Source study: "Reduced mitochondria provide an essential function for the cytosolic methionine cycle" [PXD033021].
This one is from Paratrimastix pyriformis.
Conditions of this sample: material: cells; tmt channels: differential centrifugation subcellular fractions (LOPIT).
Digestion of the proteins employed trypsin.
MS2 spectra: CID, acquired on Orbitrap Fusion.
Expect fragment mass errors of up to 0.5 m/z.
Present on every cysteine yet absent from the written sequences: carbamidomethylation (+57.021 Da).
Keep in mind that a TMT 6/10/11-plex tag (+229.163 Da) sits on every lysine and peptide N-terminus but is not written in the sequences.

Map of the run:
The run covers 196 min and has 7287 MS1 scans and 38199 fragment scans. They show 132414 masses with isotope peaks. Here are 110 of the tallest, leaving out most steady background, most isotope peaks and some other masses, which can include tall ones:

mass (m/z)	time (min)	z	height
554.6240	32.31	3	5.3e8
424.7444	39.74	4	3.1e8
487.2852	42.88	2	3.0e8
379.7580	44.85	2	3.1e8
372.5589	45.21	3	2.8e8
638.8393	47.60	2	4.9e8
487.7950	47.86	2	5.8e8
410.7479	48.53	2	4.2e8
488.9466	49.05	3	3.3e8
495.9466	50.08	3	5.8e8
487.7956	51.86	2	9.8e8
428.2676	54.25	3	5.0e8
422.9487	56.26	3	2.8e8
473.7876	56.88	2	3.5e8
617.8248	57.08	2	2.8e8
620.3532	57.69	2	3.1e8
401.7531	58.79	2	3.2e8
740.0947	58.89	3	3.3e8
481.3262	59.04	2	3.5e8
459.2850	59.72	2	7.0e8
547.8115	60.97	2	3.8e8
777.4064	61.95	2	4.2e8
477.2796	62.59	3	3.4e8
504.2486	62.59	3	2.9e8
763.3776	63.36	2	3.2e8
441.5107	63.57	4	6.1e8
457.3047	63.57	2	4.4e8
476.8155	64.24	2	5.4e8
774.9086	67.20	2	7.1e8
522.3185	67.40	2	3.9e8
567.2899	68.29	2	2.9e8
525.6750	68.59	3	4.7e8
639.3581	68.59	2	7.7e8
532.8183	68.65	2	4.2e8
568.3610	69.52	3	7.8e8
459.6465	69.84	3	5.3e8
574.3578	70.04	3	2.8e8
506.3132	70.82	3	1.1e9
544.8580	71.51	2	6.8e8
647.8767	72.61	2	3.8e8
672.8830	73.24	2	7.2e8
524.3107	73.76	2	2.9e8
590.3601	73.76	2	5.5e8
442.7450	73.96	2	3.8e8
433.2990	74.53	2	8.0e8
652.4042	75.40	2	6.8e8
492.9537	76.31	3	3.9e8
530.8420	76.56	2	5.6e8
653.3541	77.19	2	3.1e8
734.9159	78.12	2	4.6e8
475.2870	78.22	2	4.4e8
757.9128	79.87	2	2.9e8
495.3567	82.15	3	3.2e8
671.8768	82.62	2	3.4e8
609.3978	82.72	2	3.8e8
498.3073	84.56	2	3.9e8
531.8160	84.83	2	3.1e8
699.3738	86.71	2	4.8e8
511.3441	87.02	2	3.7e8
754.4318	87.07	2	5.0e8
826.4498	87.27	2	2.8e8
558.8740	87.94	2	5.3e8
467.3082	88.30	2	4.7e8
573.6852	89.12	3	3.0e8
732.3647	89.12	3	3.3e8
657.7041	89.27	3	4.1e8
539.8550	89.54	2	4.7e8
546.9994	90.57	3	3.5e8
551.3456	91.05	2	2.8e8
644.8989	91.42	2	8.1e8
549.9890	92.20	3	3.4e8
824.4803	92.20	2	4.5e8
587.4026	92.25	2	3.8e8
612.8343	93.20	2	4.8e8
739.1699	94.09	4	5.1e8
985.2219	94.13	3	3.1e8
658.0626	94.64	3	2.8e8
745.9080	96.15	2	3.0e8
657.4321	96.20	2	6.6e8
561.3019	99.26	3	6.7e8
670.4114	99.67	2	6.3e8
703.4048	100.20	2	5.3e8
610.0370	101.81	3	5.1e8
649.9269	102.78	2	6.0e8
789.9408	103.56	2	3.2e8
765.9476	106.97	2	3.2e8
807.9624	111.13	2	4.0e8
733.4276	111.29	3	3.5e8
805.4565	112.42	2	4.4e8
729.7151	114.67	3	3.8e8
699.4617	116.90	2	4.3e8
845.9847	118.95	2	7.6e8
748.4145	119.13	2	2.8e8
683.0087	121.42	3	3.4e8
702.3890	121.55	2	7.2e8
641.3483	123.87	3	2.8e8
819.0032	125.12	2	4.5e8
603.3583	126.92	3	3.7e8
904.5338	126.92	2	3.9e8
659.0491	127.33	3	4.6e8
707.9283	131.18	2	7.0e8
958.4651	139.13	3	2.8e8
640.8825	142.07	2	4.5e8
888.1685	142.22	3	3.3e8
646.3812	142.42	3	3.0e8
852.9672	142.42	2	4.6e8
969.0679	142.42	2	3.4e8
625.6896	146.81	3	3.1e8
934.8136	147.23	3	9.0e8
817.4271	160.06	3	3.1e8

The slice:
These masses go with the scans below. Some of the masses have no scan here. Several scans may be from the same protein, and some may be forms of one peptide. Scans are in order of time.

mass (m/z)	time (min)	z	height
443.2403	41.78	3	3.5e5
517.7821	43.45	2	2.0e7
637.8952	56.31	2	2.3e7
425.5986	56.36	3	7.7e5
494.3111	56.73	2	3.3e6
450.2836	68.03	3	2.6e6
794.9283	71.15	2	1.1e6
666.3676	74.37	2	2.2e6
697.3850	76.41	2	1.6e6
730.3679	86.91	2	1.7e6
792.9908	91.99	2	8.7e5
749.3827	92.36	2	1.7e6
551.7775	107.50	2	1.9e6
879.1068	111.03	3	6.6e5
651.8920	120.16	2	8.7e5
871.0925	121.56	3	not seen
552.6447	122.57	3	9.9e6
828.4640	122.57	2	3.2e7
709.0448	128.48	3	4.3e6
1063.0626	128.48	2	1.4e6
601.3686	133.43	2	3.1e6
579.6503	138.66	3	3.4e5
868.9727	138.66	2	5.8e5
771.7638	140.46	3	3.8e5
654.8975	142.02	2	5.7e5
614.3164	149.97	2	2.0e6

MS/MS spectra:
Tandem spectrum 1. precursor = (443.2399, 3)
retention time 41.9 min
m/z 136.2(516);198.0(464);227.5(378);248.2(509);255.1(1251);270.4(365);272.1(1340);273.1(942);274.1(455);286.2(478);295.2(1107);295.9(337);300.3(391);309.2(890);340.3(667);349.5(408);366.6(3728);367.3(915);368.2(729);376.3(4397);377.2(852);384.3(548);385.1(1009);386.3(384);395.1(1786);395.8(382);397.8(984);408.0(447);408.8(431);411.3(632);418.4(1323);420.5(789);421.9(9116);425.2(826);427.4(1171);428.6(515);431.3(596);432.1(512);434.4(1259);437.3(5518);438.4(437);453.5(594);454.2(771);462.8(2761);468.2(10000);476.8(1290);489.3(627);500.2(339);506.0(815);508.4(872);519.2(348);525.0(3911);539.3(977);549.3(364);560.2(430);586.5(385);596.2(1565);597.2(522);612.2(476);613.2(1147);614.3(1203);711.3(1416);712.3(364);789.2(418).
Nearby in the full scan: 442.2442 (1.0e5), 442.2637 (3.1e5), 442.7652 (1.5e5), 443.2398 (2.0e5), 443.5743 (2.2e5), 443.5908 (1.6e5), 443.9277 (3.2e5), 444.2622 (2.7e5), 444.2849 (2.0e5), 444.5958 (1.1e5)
Matched peaks:
376.3	y1 +K
539.3	y2 +Y
596.2	y3 +G
711.3	y4 +D
454.2	b2 +HS
309.2	b3++ +Y
366.6	b4++ +D
789.2	b5 +G
395.1	b5++
476.8	b6++ +Y
437.3	precursor-H2O+++
377.2	y1 iso1
597.2	y3 iso1
712.3	y4 iso1
Possible sequences:
1. HSYDGYK (99%)
Protein: Eukaryotic translation initiation factor 2 alpha kinase (PAPYR_934, A0ABQ8UT59)

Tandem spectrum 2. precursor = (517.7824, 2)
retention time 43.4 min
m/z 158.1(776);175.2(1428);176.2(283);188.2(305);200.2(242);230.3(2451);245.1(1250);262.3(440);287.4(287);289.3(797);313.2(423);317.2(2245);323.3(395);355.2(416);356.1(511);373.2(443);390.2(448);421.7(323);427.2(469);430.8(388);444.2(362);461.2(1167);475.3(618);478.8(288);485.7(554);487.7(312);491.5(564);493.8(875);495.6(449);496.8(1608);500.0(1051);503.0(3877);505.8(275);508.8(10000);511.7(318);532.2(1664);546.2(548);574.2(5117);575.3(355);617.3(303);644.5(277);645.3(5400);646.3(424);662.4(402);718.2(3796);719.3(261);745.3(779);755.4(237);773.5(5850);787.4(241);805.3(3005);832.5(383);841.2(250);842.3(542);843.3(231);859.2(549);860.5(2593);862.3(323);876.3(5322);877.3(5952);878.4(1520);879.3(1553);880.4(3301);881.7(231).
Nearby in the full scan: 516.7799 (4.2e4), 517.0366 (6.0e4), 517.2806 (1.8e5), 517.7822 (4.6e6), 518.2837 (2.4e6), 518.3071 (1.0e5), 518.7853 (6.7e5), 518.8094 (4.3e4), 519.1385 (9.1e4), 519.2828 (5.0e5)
Matched peaks:
175.2	y1 +R
262.3	y2 +S
390.2	y3 +Q
461.2	y4 +A
532.2	y5 +A
718.2	y6 +W
317.2	b1 +S
503.0	b2 +W
574.2	b3 +A
645.3	b4 +A
773.5	b5 +Q
860.5	b6 +S
158.1	y1-NH3
245.1	y2-NH3
373.2	y3-NH3
444.2	y4-NH3
755.4	b5-H2O
842.3	b6-H2O
289.3	a1
475.3	a2
508.8	precursor-H2O++
575.3	b3 iso1
646.3	b4 iso1
719.3	y6 iso1
Possible sequences:
1. SWAAQSR (99%)
Protein: Emopamil-binding protein (PAPYR_9597, A0ABQ8UDK0)

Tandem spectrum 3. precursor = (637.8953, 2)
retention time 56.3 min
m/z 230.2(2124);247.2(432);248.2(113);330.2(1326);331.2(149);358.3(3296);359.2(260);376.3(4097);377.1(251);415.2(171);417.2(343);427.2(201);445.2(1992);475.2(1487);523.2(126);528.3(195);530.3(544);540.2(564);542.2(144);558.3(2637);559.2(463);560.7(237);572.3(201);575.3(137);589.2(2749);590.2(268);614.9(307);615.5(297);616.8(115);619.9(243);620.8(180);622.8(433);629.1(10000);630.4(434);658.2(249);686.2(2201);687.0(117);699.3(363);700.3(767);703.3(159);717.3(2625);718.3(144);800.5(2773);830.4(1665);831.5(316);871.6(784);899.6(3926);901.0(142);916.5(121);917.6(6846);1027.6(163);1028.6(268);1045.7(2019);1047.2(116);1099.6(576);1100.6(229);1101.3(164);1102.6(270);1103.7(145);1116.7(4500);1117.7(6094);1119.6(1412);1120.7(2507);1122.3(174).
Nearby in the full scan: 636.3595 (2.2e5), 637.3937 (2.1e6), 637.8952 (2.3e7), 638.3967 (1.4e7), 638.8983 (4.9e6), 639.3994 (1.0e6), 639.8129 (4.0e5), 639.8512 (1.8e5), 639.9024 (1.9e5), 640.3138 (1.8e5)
Matched peaks:
376.3	y1 +K
475.2	y2 +V
589.2	y3 +N
717.3	y4 +Q
830.4	y5 +L
917.6	y6 +S
358.3	b1 +Q
445.2	b2 +S
558.3	b3 +L
686.2	b4 +Q
800.5	b5 +N
899.6	b6 +V
572.3	y3-NH3
700.3	y4-NH3
427.2	b2-H2O
540.2	b3-H2O
330.2	a1
417.2	a2
530.3	a3
629.1	precursor-H2O++
377.1	y1 iso1
559.2	b3 iso1
590.2	y3 iso1
718.3	y4 iso1
831.5	y5 iso1
Possible sequences:
1. QSLQNVK (99%)
Protein: Rho-related protein rac1A (PAPYR_7226, A0ABQ8UJ44)

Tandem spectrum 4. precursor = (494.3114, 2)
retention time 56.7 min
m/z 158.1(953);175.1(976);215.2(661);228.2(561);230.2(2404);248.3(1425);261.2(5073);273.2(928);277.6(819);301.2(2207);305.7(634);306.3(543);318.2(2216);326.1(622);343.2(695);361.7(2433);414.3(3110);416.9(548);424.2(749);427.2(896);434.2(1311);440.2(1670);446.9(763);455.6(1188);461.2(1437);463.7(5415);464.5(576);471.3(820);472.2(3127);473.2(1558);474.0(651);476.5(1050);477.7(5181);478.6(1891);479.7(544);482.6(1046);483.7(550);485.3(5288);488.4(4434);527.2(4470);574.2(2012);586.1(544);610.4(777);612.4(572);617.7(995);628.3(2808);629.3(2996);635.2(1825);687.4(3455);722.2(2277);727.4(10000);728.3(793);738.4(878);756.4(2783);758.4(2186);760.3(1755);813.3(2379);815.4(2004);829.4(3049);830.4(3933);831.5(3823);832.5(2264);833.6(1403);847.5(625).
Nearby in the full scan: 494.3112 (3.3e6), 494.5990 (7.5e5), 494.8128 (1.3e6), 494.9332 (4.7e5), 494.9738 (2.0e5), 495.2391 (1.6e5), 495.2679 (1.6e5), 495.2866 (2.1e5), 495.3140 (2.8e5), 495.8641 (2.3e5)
Matched peaks:
175.1	y1 +R
461.2	y4 +TQG
574.2	y5 +L
687.4	y6 +L
301.2	b1 +A
414.3	b2 +L
527.2	b3 +L
628.3	b4 +T
756.4	b5 +Q
813.3	b6 +G
343.2	y3-NH3
610.4	b4-H2O
738.4	b5-H2O
273.2	a1
485.3	precursor-H2O++
Possible sequences:
1. ALLTQGR (99%)
Protein: Nuclear pore complex protein Nup85 (PAPYR_4953, A0ABQ8UMD2)

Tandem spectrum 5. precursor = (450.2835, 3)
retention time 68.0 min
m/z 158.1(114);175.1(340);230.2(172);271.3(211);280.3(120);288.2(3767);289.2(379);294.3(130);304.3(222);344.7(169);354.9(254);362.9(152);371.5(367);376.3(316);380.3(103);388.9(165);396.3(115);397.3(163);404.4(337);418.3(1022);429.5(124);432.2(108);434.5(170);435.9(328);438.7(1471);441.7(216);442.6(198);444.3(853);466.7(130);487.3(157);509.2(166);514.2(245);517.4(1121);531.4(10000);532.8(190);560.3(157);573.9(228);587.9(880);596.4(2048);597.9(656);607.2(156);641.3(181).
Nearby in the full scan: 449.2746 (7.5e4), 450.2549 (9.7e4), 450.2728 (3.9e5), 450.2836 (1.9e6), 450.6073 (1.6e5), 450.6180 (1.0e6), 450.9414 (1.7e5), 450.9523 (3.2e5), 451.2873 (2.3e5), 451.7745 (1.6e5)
Matched peaks:
175.1	y1 +R
288.2	y2 +L
514.2	y4 +PE
418.3	b3++ +KTF
531.4	b5++ +PE
587.9	b6++ +L
271.3	y2-NH3
444.3	precursor-H2O+++
Possible sequences:
1. KTFPELR (99%)
Protein: Rhamnogalacturonan II specific xylosyltransferase (PAPYR_10052, A0ABQ8UCM2)

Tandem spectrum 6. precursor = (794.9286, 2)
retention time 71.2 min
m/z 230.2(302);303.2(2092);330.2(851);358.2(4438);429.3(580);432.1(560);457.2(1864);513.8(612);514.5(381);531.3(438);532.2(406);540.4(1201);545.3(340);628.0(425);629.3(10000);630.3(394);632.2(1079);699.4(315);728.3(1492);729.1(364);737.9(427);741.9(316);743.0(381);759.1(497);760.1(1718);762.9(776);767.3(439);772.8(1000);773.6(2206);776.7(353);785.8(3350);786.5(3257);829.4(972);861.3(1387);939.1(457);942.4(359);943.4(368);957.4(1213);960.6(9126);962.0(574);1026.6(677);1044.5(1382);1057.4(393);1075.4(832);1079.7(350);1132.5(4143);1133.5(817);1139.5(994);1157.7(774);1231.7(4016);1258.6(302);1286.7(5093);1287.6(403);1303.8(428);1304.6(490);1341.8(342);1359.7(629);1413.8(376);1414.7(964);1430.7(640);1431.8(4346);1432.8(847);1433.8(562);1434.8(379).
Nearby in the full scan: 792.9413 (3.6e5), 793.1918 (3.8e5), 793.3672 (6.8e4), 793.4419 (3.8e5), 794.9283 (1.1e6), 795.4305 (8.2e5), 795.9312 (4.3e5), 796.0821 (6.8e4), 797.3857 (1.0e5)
Matched peaks:
303.2	y2 +QR
432.1	y3 +E
545.3	y4 +I
632.2	y5 +S
760.1	y6 +Q
861.3	y7 +T
960.6	y8 +V
1075.4	y9 +D
1132.5	y10 +G
1231.7	y11 +V
358.2	b1 +Q
457.2	b2 +V
629.3	b4 +GD
728.3	b5 +V
829.4	b6 +T
957.4	b7 +Q
1044.5	b8 +S
1157.7	b9 +I
1286.7	b10 +E
1414.7	b11 +Q
942.4	y8-H2O
943.4	y8-NH3
1057.4	y9-H2O
1026.6	b8-H2O
1139.5	b9-H2O
330.2	a1
429.3	a2
1258.6	a10
785.8	precursor-H2O++
630.3	b4 iso1
729.1	b5 iso1
1133.5	y10 iso1
1287.6	b10 iso1
Possible sequences:
1. QVGDVTQSIEQR (99%)
Protein: Uncharacterized protein (PAPYR_12632, A0ABQ8U5B9)

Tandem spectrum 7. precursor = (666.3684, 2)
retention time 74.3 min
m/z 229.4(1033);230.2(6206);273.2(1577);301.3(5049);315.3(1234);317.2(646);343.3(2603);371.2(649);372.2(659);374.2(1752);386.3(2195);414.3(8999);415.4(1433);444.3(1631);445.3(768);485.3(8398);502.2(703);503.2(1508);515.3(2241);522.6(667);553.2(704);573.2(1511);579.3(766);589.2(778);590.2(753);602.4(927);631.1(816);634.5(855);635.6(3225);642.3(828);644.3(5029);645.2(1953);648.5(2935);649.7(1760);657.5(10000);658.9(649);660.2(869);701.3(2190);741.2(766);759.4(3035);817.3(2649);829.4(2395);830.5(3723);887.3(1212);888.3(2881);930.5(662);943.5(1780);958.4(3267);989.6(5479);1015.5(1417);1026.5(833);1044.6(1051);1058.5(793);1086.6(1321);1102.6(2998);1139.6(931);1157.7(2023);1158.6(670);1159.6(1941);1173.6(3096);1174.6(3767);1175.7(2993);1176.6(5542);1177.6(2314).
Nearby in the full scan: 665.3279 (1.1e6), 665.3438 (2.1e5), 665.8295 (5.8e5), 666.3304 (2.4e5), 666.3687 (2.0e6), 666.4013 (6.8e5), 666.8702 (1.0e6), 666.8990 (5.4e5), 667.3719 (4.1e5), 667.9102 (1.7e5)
Matched peaks:
374.2	y3 +QAR
503.2	y4 +E
817.3	y6 +WQ
888.3	y7 +A
989.6	y8 +T
343.3	b1 +L
444.3	b2 +T
515.3	b3 +A
701.3	b4 +W
829.4	b5 +Q
958.4	b6 +E
1086.6	b7 +Q
1139.6	b8-H2O
315.3	a1
930.5	a6
1058.5	a7
657.5	precursor-H2O++
Possible sequences:
1. LTAWQEQAR (99%)
Protein: Nuclear pore complex protein Nup85 (PAPYR_4953, A0ABQ8UMD2)

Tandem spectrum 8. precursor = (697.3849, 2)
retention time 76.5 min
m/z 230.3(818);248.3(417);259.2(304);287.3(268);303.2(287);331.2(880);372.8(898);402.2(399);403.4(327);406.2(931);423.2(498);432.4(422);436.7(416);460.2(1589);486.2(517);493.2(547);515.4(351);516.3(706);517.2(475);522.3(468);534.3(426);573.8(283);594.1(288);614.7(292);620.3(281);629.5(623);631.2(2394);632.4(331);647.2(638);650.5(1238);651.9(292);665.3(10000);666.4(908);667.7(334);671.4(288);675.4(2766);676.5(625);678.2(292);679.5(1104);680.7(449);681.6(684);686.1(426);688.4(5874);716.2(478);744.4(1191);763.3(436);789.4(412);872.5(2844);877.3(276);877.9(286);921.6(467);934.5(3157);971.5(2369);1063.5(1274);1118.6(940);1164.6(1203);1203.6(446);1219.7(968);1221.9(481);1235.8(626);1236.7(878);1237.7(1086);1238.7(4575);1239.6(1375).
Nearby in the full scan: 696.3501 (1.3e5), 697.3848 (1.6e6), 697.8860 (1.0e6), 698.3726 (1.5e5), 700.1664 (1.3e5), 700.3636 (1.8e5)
Matched peaks:
423.2	y3 +FTR
522.3	y4 +V
650.5	y5 +Q
763.3	y6 +I
934.5	y8 +GN
1063.5	y9 +E
331.2	b1 +T
460.2	b2 +E
517.2	b3 +G
631.2	b4 +N
744.4	b5 +I
872.5	b6 +Q
971.5	b7 +V
1118.6	b8 +F
1219.7	b9 +T
259.2	y2-NH3
406.2	y3-NH3
303.2	a1
432.4	a2
688.4	precursor-H2O++
Possible sequences:
1. TEGNIQVFTR (99%)
Protein: Uncharacterized protein (PAPYR_9174, A0ABQ8UBL5)

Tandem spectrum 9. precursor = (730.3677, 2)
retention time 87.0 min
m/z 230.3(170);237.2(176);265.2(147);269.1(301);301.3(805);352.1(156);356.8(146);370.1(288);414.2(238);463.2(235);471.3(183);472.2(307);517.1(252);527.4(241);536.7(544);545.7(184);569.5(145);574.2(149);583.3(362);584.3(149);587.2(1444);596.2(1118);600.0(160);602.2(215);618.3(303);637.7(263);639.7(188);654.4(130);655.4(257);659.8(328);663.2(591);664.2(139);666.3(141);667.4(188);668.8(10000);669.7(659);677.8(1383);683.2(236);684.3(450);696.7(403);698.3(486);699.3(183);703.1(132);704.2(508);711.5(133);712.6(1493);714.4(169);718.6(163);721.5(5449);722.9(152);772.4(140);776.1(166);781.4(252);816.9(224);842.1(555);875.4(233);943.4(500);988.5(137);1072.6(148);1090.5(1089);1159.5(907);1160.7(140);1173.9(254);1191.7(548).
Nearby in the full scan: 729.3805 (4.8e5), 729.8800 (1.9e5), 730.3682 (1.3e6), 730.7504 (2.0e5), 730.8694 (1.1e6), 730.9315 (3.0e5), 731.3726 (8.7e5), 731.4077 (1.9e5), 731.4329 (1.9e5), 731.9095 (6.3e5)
Matched peaks:
269.1	y2 +YS
370.1	y3 +T
517.1	y4 +F
618.3	y5 +T
1159.5	y11
301.3	b1 +A
583.3	b4 +PGQ
684.3	b5 +T
943.4	b8 +GTT
1090.5	b9 +F
1191.7	b10 +T
721.5	precursor-H2O++
584.3	b4 iso1
Possible sequences:
1. APGQTGTTFTYS (99%)
Protein: Rhamnogalacturonan II specific xylosyltransferase (PAPYR_10052, A0ABQ8UCM2)

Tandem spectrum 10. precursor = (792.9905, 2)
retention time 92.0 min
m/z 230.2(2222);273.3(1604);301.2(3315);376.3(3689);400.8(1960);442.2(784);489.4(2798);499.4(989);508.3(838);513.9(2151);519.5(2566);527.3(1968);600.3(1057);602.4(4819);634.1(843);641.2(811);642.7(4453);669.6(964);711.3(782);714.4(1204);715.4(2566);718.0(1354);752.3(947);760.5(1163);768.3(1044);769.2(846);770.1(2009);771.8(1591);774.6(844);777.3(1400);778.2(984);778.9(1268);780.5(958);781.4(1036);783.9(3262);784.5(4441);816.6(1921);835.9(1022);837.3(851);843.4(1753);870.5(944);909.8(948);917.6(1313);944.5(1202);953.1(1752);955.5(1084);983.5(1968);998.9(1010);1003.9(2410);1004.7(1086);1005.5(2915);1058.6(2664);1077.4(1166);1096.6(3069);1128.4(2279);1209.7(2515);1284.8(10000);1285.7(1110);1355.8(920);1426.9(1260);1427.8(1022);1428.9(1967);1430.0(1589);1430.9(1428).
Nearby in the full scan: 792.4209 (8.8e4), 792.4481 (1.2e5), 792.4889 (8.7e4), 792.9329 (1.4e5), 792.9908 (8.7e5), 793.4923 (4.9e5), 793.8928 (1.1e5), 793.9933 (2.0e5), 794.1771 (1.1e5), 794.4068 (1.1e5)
Matched peaks:
376.3	y1 +K
489.4	y2 +L
602.4	y3 +L
715.4	y4 +L
816.6	y5 +T
944.5	y6 +Q
1058.6	y7 +N
1284.8	y9 +PE
642.7	y9++
301.2	b1 +A
527.3	b3 +PE
870.5	b6 +NQT
983.5	b7 +L
1096.6	b8 +L
1209.7	b9 +L
273.3	a1
499.4	a3
955.5	a7
783.9	precursor-H2O++
1285.7	y9 iso1
Possible sequences:
1. APENQTLLLK (99%)
Protein: Cilia- and flagella-associated protein 300 (PAPYR_10713, A0ABQ8U5C2)

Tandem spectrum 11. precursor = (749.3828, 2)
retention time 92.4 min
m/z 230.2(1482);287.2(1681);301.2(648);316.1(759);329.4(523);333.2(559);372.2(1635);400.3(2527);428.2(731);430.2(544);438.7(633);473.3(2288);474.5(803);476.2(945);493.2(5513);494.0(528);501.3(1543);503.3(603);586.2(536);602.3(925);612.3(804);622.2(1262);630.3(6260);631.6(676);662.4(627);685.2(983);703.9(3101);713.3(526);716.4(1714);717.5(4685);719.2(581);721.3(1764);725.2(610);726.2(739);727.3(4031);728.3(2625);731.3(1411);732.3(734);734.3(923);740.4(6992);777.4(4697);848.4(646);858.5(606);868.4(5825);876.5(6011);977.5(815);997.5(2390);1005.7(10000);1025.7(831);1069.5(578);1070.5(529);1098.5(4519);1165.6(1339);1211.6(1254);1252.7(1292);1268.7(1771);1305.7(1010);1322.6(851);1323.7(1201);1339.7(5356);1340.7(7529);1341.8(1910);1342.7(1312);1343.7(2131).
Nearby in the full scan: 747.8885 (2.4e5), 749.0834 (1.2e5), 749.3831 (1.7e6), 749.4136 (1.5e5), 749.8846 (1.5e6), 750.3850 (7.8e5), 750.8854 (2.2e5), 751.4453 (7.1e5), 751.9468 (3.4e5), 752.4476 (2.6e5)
Matched peaks:
333.2	y3 +SAR
493.2	y4 +C
622.2	y5 +E
721.3	y6 +V
868.4	y7 +F
997.5	y8 +E
1098.5	y9 +T
1211.6	y10 +L
287.2	b1 +G
400.3	b2 +L
501.3	b3 +T
630.3	b4 +E
777.4	b5 +F
876.5	b6 +V
1005.7	b7 +E
1165.6	b8 +C
1252.7	b9 +S
1323.7	b10 +A
316.1	y3-NH3
476.2	y4-NH3
612.3	b4-H2O
858.5	b6-H2O
1305.7	b10-H2O
372.2	a2
473.3	a3
602.3	a4
848.4	a6
740.4	precursor-H2O++
494.0	y4 iso1
Possible sequences:
1. GLTEFVECSAR (99%)
Protein: Rho-related protein rac1A (PAPYR_7226, A0ABQ8UJ44)

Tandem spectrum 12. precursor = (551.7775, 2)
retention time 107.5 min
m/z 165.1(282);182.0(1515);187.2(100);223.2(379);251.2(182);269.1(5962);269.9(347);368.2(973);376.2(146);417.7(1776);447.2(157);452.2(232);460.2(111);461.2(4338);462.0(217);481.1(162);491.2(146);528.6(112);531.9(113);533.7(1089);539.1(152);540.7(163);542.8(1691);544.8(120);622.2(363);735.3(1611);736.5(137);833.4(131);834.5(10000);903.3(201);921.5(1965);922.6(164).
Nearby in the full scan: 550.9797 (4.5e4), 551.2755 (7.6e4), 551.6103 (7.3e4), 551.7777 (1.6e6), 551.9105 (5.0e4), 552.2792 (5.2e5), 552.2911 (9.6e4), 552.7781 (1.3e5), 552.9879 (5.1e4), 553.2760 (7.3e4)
Matched peaks:
182.0	y1 +Y
269.1	y2 +S
368.2	y3 +V
491.2	b2 +TC
622.2	b3 +M
735.3	b4 +L
834.5	b5 +V
921.5	b6 +S
165.1	y1-NH3
903.3	b6-H2O
542.8	precursor-H2O++
736.5	b4 iso1
922.6	b6 iso1
Possible sequences:
1. TCMLVSY (99%)
Protein: Rho-related protein rac1A (PAPYR_7226, A0ABQ8UJ44)

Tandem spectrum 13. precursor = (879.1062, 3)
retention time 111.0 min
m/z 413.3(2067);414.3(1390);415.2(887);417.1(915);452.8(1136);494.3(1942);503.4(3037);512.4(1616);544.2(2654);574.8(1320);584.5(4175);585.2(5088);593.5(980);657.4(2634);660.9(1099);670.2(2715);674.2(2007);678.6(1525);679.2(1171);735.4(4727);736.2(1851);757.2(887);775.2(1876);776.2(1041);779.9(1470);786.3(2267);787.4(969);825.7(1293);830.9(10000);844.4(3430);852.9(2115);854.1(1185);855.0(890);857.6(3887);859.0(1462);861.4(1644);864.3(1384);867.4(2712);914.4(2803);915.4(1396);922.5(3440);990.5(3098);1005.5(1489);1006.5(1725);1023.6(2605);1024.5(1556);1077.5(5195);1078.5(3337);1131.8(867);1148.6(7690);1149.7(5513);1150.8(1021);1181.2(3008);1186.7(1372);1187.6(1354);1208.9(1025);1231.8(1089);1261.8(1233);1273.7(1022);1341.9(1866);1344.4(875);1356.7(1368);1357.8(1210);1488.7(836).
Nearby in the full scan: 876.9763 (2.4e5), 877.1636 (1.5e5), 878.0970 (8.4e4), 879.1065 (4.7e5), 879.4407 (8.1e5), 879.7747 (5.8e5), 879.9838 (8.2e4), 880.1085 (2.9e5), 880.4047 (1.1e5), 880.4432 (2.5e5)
Matched peaks:
413.3	y3 +HTR
544.2	y4 +M
657.4	y5 +L
786.3	y6 +E
914.4	y7 +Q
1077.5	y8 +Y
1148.6	y9 +A
574.8	y9++
1261.8	y10 +I
857.6	y14++
674.2	b5
922.5	b7 +TF
1023.6	b8 +T
1186.7	b9 +Y
1273.7	b10 +S
779.9	b13++ +TIA
861.4	b14++ +Y
1005.5	b8-H2O
1006.5	b8-NH3
1356.7	b11-H2O
787.4	y6 iso1
915.4	y7 iso1
1024.5	b8 iso1
1078.5	y8 iso1
1149.7	y9 iso1
1357.8	b11-H2O iso1
Possible sequences:
1. GQTGTTFTYSTIAYQELMHTR (99%)
Protein: Rhamnogalacturonan II specific xylosyltransferase (PAPYR_10052, A0ABQ8UCM2)

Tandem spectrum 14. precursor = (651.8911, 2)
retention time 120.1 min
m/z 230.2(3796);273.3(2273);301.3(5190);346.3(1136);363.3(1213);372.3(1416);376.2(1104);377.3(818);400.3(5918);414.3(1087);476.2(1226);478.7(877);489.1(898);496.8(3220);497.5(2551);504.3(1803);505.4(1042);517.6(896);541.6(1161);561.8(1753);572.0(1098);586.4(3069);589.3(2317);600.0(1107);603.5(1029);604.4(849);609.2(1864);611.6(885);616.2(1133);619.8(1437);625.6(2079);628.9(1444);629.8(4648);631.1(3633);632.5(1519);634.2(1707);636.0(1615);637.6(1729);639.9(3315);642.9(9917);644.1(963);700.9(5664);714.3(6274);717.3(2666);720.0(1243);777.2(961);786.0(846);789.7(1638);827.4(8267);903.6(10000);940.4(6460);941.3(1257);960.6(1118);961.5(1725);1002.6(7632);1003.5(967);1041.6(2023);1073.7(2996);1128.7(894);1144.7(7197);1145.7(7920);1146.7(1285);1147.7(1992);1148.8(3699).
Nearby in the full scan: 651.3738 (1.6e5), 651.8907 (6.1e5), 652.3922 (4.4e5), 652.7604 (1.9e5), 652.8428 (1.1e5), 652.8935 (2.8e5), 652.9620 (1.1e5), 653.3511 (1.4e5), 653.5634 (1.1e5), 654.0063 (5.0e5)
Matched peaks:
363.3	y3 +TSR
476.2	y4 +L
589.3	y5 +L
717.3	y6 +Q
903.6	y7 +W
1002.6	y8 +V
301.3	b1 +A
400.3	b2 +V
586.4	b3 +W
714.3	b4 +Q
827.4	b5 +L
940.4	b6 +L
1041.6	b7 +T
1128.7	b8 +S
273.3	a1
372.3	a2
642.9	precursor-H2O++
941.3	b6 iso1
1003.5	y8 iso1
Possible sequences:
1. AVWQLLTSR (99%)
Protein: Eukaryotic translation initiation factor 2 alpha kinase (PAPYR_934, A0ABQ8UT59)

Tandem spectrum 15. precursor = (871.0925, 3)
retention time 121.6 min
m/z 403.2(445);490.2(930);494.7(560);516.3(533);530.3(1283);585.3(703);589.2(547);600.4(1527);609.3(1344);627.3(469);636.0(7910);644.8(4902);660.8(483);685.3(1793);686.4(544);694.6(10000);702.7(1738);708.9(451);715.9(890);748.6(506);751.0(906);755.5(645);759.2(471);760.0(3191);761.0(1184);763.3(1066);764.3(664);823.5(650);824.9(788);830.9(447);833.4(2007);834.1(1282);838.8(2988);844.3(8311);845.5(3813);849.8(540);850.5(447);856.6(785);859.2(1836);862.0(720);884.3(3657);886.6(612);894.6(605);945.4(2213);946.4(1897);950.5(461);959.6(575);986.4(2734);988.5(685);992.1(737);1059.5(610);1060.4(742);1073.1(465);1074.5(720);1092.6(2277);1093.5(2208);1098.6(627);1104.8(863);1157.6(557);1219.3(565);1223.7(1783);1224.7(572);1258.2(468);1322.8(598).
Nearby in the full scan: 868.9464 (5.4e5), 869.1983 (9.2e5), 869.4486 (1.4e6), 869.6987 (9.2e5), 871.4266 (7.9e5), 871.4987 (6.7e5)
Matched peaks:
403.2	y3 +VER
589.2	y4 +W
844.3	y7 +PSA
945.4	y8 +T
1092.6	y9 +F
1223.7	y10 +M
1322.8	y11 +V
516.3	b3 +NTA
763.3	b5 +SC
988.5	b7 +PQ
1059.5	b8 +A
530.3	b8++
609.3	b10++ +GT
644.8	b11++ +A
694.6	b12++ +V
760.0	b13++ +M
833.4	b14++ +F
884.3	b15++ +T
1104.8	b19++
585.3	b4-H2O
636.0	b11-H2O++
685.3	b12-H2O++
751.0	b13-H2O++
764.3	b5 iso1
1224.7	y10 iso1
Possible sequences:
1. NTASCPQAGTAVMFTPSAWVER at M+1 (99%)
Protein: Choice-of-anchor D domain (PAPYR_2452, A0ABQ8URC5)

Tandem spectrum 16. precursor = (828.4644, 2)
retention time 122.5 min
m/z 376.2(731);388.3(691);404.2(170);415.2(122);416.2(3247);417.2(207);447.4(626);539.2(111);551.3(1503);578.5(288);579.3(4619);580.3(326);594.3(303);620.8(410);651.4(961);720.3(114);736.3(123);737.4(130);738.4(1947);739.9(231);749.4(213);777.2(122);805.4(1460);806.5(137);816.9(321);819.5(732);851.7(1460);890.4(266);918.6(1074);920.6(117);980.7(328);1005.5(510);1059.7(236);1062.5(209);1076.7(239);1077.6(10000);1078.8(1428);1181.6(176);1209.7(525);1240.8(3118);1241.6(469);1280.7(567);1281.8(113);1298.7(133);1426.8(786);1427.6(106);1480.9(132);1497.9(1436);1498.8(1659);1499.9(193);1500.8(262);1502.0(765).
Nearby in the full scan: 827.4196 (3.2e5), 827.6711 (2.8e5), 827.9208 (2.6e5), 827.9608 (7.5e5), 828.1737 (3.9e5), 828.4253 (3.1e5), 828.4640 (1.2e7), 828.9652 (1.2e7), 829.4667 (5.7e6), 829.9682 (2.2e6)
Matched peaks:
376.2	y1 +K
447.4	y2 +A
594.3	y3 +F
651.4	y4 +G
738.4	y5 +S
851.7	y6 +I
980.7	y7 +E
1077.6	y8 +P
1240.8	y9 +Y
620.8	y9++
416.2	b1 +W
579.3	b2 +Y
805.4	b4 +PE
918.6	b5 +I
1005.5	b6 +S
1062.5	b7 +G
1209.7	b8 +F
1280.7	b9 +A
1059.7	y8-H2O
388.3	a1
551.3	a2
890.4	a5
819.5	precursor-H2O++
417.2	b1 iso1
580.3	b2 iso1
806.5	b4 iso1
1078.8	y8 iso1
1241.6	y9 iso1
1281.8	b9 iso1
Possible sequences:
1. WYPEISGFAK (99%)
Protein: Rho-related protein rac1A (PAPYR_7226, A0ABQ8UJ44)

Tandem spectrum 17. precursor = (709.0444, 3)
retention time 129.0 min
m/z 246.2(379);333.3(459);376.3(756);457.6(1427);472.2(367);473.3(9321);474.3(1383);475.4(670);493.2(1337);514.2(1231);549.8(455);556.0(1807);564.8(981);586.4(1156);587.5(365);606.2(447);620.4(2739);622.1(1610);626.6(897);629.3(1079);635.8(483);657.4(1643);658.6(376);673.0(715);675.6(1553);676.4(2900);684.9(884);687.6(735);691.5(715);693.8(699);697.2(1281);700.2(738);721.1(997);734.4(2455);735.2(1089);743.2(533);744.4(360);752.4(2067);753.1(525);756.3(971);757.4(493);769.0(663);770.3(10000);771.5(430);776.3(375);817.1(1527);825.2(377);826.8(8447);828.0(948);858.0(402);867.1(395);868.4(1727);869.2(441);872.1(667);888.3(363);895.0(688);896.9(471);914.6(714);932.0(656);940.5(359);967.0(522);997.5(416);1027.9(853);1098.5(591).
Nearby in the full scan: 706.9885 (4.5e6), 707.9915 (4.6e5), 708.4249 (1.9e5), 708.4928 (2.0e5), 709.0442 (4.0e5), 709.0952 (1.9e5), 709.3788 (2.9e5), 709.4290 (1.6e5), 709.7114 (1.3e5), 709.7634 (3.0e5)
Against scan 11, this peptide measures about 627.36 Da heavier. The peaks in common include that scan's y3, y4, y5, y6, y7, y8 and y9. Shifted by that mass: scan 11's b1 to 914.6 (b7 here).
Matched peaks:
246.2	y2 +AR
333.3	y3 +S
493.2	y4 +C
622.1	y5 +E
721.1	y6 +V
868.4	y7 +F
997.5	y8 +E
1098.5	y9 +T
549.8	y9++
606.2	y10++ +L
691.5	y12++ +LG
657.4	b4
914.6	b7 +SLG
514.2	b8++ +L
564.8	b9++ +T
752.4	b12++ +EFV
817.1	b13++ +E
896.9	b14++ +C
940.5	b15++ +S
556.0	b9-H2O++
620.4	b10-H2O++
629.3	b10++ or a4
658.6	b4 iso1
869.2	y7 iso1
Possible sequences:
1. QVVTSLGLTEFVECSAR (99%)
Protein: Rho-related protein rac1A (PAPYR_7226, A0ABQ8UJ44)

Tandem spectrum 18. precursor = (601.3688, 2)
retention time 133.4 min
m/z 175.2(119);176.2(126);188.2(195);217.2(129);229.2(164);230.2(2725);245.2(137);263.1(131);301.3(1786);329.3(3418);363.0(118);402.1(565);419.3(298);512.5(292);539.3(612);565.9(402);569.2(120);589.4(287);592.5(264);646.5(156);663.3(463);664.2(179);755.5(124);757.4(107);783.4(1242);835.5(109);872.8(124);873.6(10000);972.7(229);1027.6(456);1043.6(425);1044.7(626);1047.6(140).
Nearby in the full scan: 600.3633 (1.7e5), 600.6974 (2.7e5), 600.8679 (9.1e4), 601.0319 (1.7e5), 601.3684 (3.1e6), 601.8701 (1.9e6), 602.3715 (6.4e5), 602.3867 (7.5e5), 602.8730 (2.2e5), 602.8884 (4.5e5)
Matched peaks:
419.3	y3 +PFR
663.3	y5 +PF
873.6	y7 +PL
329.3	b1 +V
539.3	b3 +PL
783.4	b5 +PF
1027.6	b7 +PF
402.1	y3-NH3
301.3	a1
592.5	precursor-H2O++
664.2	y5 iso1
Possible sequences:
1. VPLPFPFR (99%)
Protein: Choice-of-anchor D domain (PAPYR_2452, A0ABQ8URC5)

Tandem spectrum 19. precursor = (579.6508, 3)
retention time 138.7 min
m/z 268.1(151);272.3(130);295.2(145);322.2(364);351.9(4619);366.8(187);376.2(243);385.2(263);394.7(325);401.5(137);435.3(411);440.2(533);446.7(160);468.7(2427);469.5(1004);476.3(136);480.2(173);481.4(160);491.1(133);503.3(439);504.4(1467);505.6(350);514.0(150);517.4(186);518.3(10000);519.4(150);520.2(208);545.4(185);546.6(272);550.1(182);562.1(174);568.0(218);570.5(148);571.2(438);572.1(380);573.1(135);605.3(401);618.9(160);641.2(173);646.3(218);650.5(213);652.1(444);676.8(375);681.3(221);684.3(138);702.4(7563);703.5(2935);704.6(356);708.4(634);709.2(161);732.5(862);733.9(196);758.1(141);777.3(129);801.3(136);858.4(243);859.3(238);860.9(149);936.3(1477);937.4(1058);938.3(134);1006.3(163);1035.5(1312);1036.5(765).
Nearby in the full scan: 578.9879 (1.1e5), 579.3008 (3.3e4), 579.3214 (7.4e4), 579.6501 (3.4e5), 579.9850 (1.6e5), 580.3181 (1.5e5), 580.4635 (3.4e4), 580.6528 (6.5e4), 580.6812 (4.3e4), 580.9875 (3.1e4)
Matched peaks:
322.2	y2 +FR
435.3	y3 +I
605.3	y5 +GI
702.4	y6 +P
351.9	y6++
858.4	y8 +GV
503.3	y9++ +F
732.5	b5
936.3	b7 +FG
468.7	b7++
1035.5	b8 +V
518.3	b8++
708.4	b12++
703.5	y6 iso1
937.4	b7 iso1
1036.5	b8 iso1
Possible sequences:
1. DVGACFGVPGIIFR (99%)
Protein: Choice-of-anchor D domain (PAPYR_2452, A0ABQ8URC5)

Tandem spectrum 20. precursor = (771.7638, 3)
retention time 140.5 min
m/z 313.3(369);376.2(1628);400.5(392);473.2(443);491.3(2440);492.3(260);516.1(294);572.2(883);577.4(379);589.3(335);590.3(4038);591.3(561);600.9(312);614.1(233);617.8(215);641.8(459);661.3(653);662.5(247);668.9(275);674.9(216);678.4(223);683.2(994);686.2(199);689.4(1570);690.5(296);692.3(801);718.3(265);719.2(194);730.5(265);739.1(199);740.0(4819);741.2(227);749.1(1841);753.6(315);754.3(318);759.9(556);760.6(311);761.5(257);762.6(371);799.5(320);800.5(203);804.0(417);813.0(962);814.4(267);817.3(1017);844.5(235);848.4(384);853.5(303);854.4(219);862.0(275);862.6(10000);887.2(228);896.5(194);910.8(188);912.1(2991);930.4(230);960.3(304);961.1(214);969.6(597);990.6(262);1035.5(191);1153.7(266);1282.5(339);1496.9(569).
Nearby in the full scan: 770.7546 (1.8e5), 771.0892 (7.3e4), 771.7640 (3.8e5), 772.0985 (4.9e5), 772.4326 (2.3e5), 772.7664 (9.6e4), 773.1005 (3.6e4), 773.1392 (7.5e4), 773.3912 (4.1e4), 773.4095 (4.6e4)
Matched peaks:
376.2	y1 +K
491.3	y2 +D
590.3	y3 +V
689.4	y4 +V
817.3	y5 +Q
930.4	y6 +L
990.6	b7
1153.7	b8 +Y
577.4	b8++
1282.5	b9 +E
641.8	b9++
692.3	b10++ +T
749.1	b11++ +L
813.0	b12++ +Q
862.6	b13++ +V
912.1	b14++ +V
969.6	b15++ +D
473.2	y2-H2O
799.5	y5-H2O
683.2	b10-H2O++
740.0	b11-H2O++
804.0	b12-H2O++
853.5	b13-H2O++
492.3	y2 iso1
591.3	y3 iso1
690.5	y4 iso1
800.5	y5-H2O iso1
Possible sequences:
1. LATVFDNYETLQVVDK (99%)
Protein: Rho-related protein rac1A (PAPYR_7226, A0ABQ8UJ44)

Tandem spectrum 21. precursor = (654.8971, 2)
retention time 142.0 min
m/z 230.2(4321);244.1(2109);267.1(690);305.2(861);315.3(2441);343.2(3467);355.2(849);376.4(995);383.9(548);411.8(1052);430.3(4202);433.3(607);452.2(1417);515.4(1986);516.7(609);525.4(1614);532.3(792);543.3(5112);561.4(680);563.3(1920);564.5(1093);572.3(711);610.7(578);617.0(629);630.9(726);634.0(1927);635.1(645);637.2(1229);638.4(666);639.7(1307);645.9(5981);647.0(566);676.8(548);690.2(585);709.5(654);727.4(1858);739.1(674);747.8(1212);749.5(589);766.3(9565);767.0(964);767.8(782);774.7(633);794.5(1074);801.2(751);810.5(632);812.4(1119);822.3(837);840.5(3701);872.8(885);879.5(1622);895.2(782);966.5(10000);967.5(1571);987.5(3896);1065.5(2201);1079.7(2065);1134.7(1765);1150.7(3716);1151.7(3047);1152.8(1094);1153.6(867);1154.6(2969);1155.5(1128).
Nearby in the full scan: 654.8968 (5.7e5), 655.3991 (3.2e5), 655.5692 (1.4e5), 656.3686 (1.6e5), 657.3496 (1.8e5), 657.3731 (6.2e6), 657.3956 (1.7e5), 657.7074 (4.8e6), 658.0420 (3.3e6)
Matched peaks:
766.3	y6
879.5	y7 +I
966.5	y8 +S
343.2	b1 +I
430.3	b2 +S
543.3	b3 +I
727.4	b5 +PS
840.5	b6 +I
987.5	b7 +F
1134.7	b8 +F
452.2	y3-NH3
525.4	b3-H2O
709.5	b5-H2O
315.3	a1
515.4	a3
645.9	precursor-H2O++
967.5	y8 iso1
Possible sequences:
1. ISIPSIFFR (98%)
Protein: CWH43-like N-terminal domain-containing protein (PAPYR_11778, A0ABQ8U6T9)

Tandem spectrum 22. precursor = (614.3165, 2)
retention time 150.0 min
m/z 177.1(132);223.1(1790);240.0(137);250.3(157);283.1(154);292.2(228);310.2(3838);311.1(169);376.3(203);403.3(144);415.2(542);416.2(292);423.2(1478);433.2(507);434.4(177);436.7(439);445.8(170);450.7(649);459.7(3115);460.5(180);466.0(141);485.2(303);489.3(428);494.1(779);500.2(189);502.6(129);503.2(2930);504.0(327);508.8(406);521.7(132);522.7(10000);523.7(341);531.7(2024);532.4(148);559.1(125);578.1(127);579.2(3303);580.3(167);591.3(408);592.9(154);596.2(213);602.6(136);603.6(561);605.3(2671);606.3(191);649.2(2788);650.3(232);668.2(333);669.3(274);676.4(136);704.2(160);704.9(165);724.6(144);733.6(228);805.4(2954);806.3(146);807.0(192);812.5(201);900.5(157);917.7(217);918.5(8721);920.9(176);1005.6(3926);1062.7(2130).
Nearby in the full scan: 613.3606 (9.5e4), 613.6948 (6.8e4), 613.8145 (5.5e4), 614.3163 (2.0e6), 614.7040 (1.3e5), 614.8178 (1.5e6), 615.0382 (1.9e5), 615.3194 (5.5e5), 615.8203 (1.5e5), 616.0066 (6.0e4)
Compared with scan 16, this peptide measures about 428.30 Da lighter. Shared peaks include scan 16's b2, b4, b5, b6 and b7. Moved by the same mass: that scan's y4 to 223.1 (y2 here), y5 to 310.2 (y3 here), y6 to 423.2 (y4 here), y8 to 649.2 (y6 here), y9 to 812.5 (y7 here).
Matched peaks:
223.1	y2 +GF
310.2	y3 +S
423.2	y4 +I
649.2	y6 +PE
812.5	y7 +Y
579.2	b2 +WY
805.4	b4 +PE
918.5	b5 +I
1005.6	b6 +S
1062.7	b7 +G
292.2	y3-H2O
605.3	precursor-H2O++
580.3	b2 iso1
650.3	y6 iso1
806.3	b4 iso1
Possible sequences:
1. WYPEISGF (99%)
Protein: Rho-related protein rac1A (PAPYR_7226, A0ABQ8UJ44)

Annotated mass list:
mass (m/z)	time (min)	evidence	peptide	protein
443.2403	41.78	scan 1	HSYDGYK	Eukaryotic translation initiation factor 2 alpha kinase (A0ABQ8UT59)
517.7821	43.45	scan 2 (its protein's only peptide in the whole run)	SWAAQSR	Emopamil-binding protein (A0ABQ8UDK0) (rests on one peptide)
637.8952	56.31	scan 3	QSLQNVK	Rho-related protein rac1A (A0ABQ8UJ44)
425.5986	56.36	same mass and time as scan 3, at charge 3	QSLQNVK	Rho-related protein rac1A (A0ABQ8UJ44)
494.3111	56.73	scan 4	ALLTQGR	Nuclear pore complex protein Nup85 (A0ABQ8UMD2)
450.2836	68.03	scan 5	KTFPELR	Rhamnogalacturonan II specific xylosyltransferase (A0ABQ8UCM2)
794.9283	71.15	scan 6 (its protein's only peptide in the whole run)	QVGDVTQSIEQR	Uncharacterized protein (A0ABQ8U5B9) (rests on one peptide)
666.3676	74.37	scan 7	LTAWQEQAR	Nuclear pore complex protein Nup85 (A0ABQ8UMD2)
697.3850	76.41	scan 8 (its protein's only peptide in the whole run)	TEGNIQVFTR	Uncharacterized protein (A0ABQ8UBL5) (rests on one peptide)
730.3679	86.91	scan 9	APGQTGTTFTYS	Rhamnogalacturonan II specific xylosyltransferase (A0ABQ8UCM2)
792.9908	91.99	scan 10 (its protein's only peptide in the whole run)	APENQTLLLK	Cilia- and flagella-associated protein 300 (A0ABQ8U5C2) (rests on one peptide)
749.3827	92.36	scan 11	GLTEFVECSAR	Rho-related protein rac1A (A0ABQ8UJ44)
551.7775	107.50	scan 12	TCMLVSY	Rho-related protein rac1A (A0ABQ8UJ44)
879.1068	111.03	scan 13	GQTGTTFTYSTIAYQELMHTR	Rhamnogalacturonan II specific xylosyltransferase (A0ABQ8UCM2)
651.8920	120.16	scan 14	AVWQLLTSR	Eukaryotic translation initiation factor 2 alpha kinase (A0ABQ8UT59)
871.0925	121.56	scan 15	NTASCPQAGTAVMFTPSAWVER at M+1	Choice-of-anchor D domain (A0ABQ8URC5)
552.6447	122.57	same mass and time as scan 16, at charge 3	WYPEISGFAK	Rho-related protein rac1A (A0ABQ8UJ44)
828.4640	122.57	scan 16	WYPEISGFAK	Rho-related protein rac1A (A0ABQ8UJ44)
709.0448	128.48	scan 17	QVVTSLGLTEFVECSAR	Rho-related protein rac1A (A0ABQ8UJ44)
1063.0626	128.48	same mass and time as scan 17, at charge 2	QVVTSLGLTEFVECSAR	Rho-related protein rac1A (A0ABQ8UJ44)
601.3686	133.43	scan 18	VPLPFPFR	Choice-of-anchor D domain (A0ABQ8URC5)
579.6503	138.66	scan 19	DVGACFGVPGIIFR	Choice-of-anchor D domain (A0ABQ8URC5)
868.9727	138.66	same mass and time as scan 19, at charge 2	DVGACFGVPGIIFR	Choice-of-anchor D domain (A0ABQ8URC5)
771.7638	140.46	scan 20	LATVFDNYETLQVVDK	Rho-related protein rac1A (A0ABQ8UJ44)
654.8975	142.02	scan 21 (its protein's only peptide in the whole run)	ISIPSIFFR	CWH43-like N-terminal domain-containing protein (A0ABQ8U6T9) (rests on one peptide)
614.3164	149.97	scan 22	WYPEISGF	Rho-related protein rac1A (A0ABQ8UJ44)

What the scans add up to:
- Scans 1 and 14: 2 peptides of Eukaryotic translation initiation factor 2 alpha kinase (PAPYR_934, A0ABQ8UT59). These scans cover residues 1021-1027 and 1152-1160 of its 1264 residues.
- Scans 3, 11, 12, 16, 17, 20 and 22: 7 peptides of Rho-related protein rac1A (PAPYR_7226, A0ABQ8UJ44). These scans cover residues 25-31, 41-56, 120-126, 129-138 and 173-189 of its 222 residues.
- Scans 4 and 7: 2 peptides of Nuclear pore complex protein Nup85 (PAPYR_4953, A0ABQ8UMD2). These scans cover residues 161-167 and 212-220 of its 765 residues.
- Scans 5, 9 and 13: 3 peptides of Rhamnogalacturonan II specific xylosyltransferase (PAPYR_10052, A0ABQ8UCM2). These scans cover residues 727-749 and 858-864 of its 929 residues.
- Scans 15, 18 and 19: 3 peptides of Choice-of-anchor D domain (PAPYR_2452, A0ABQ8URC5). These scans cover residues 10-23, 899-906 and 1834-1855 of its 2863 residues.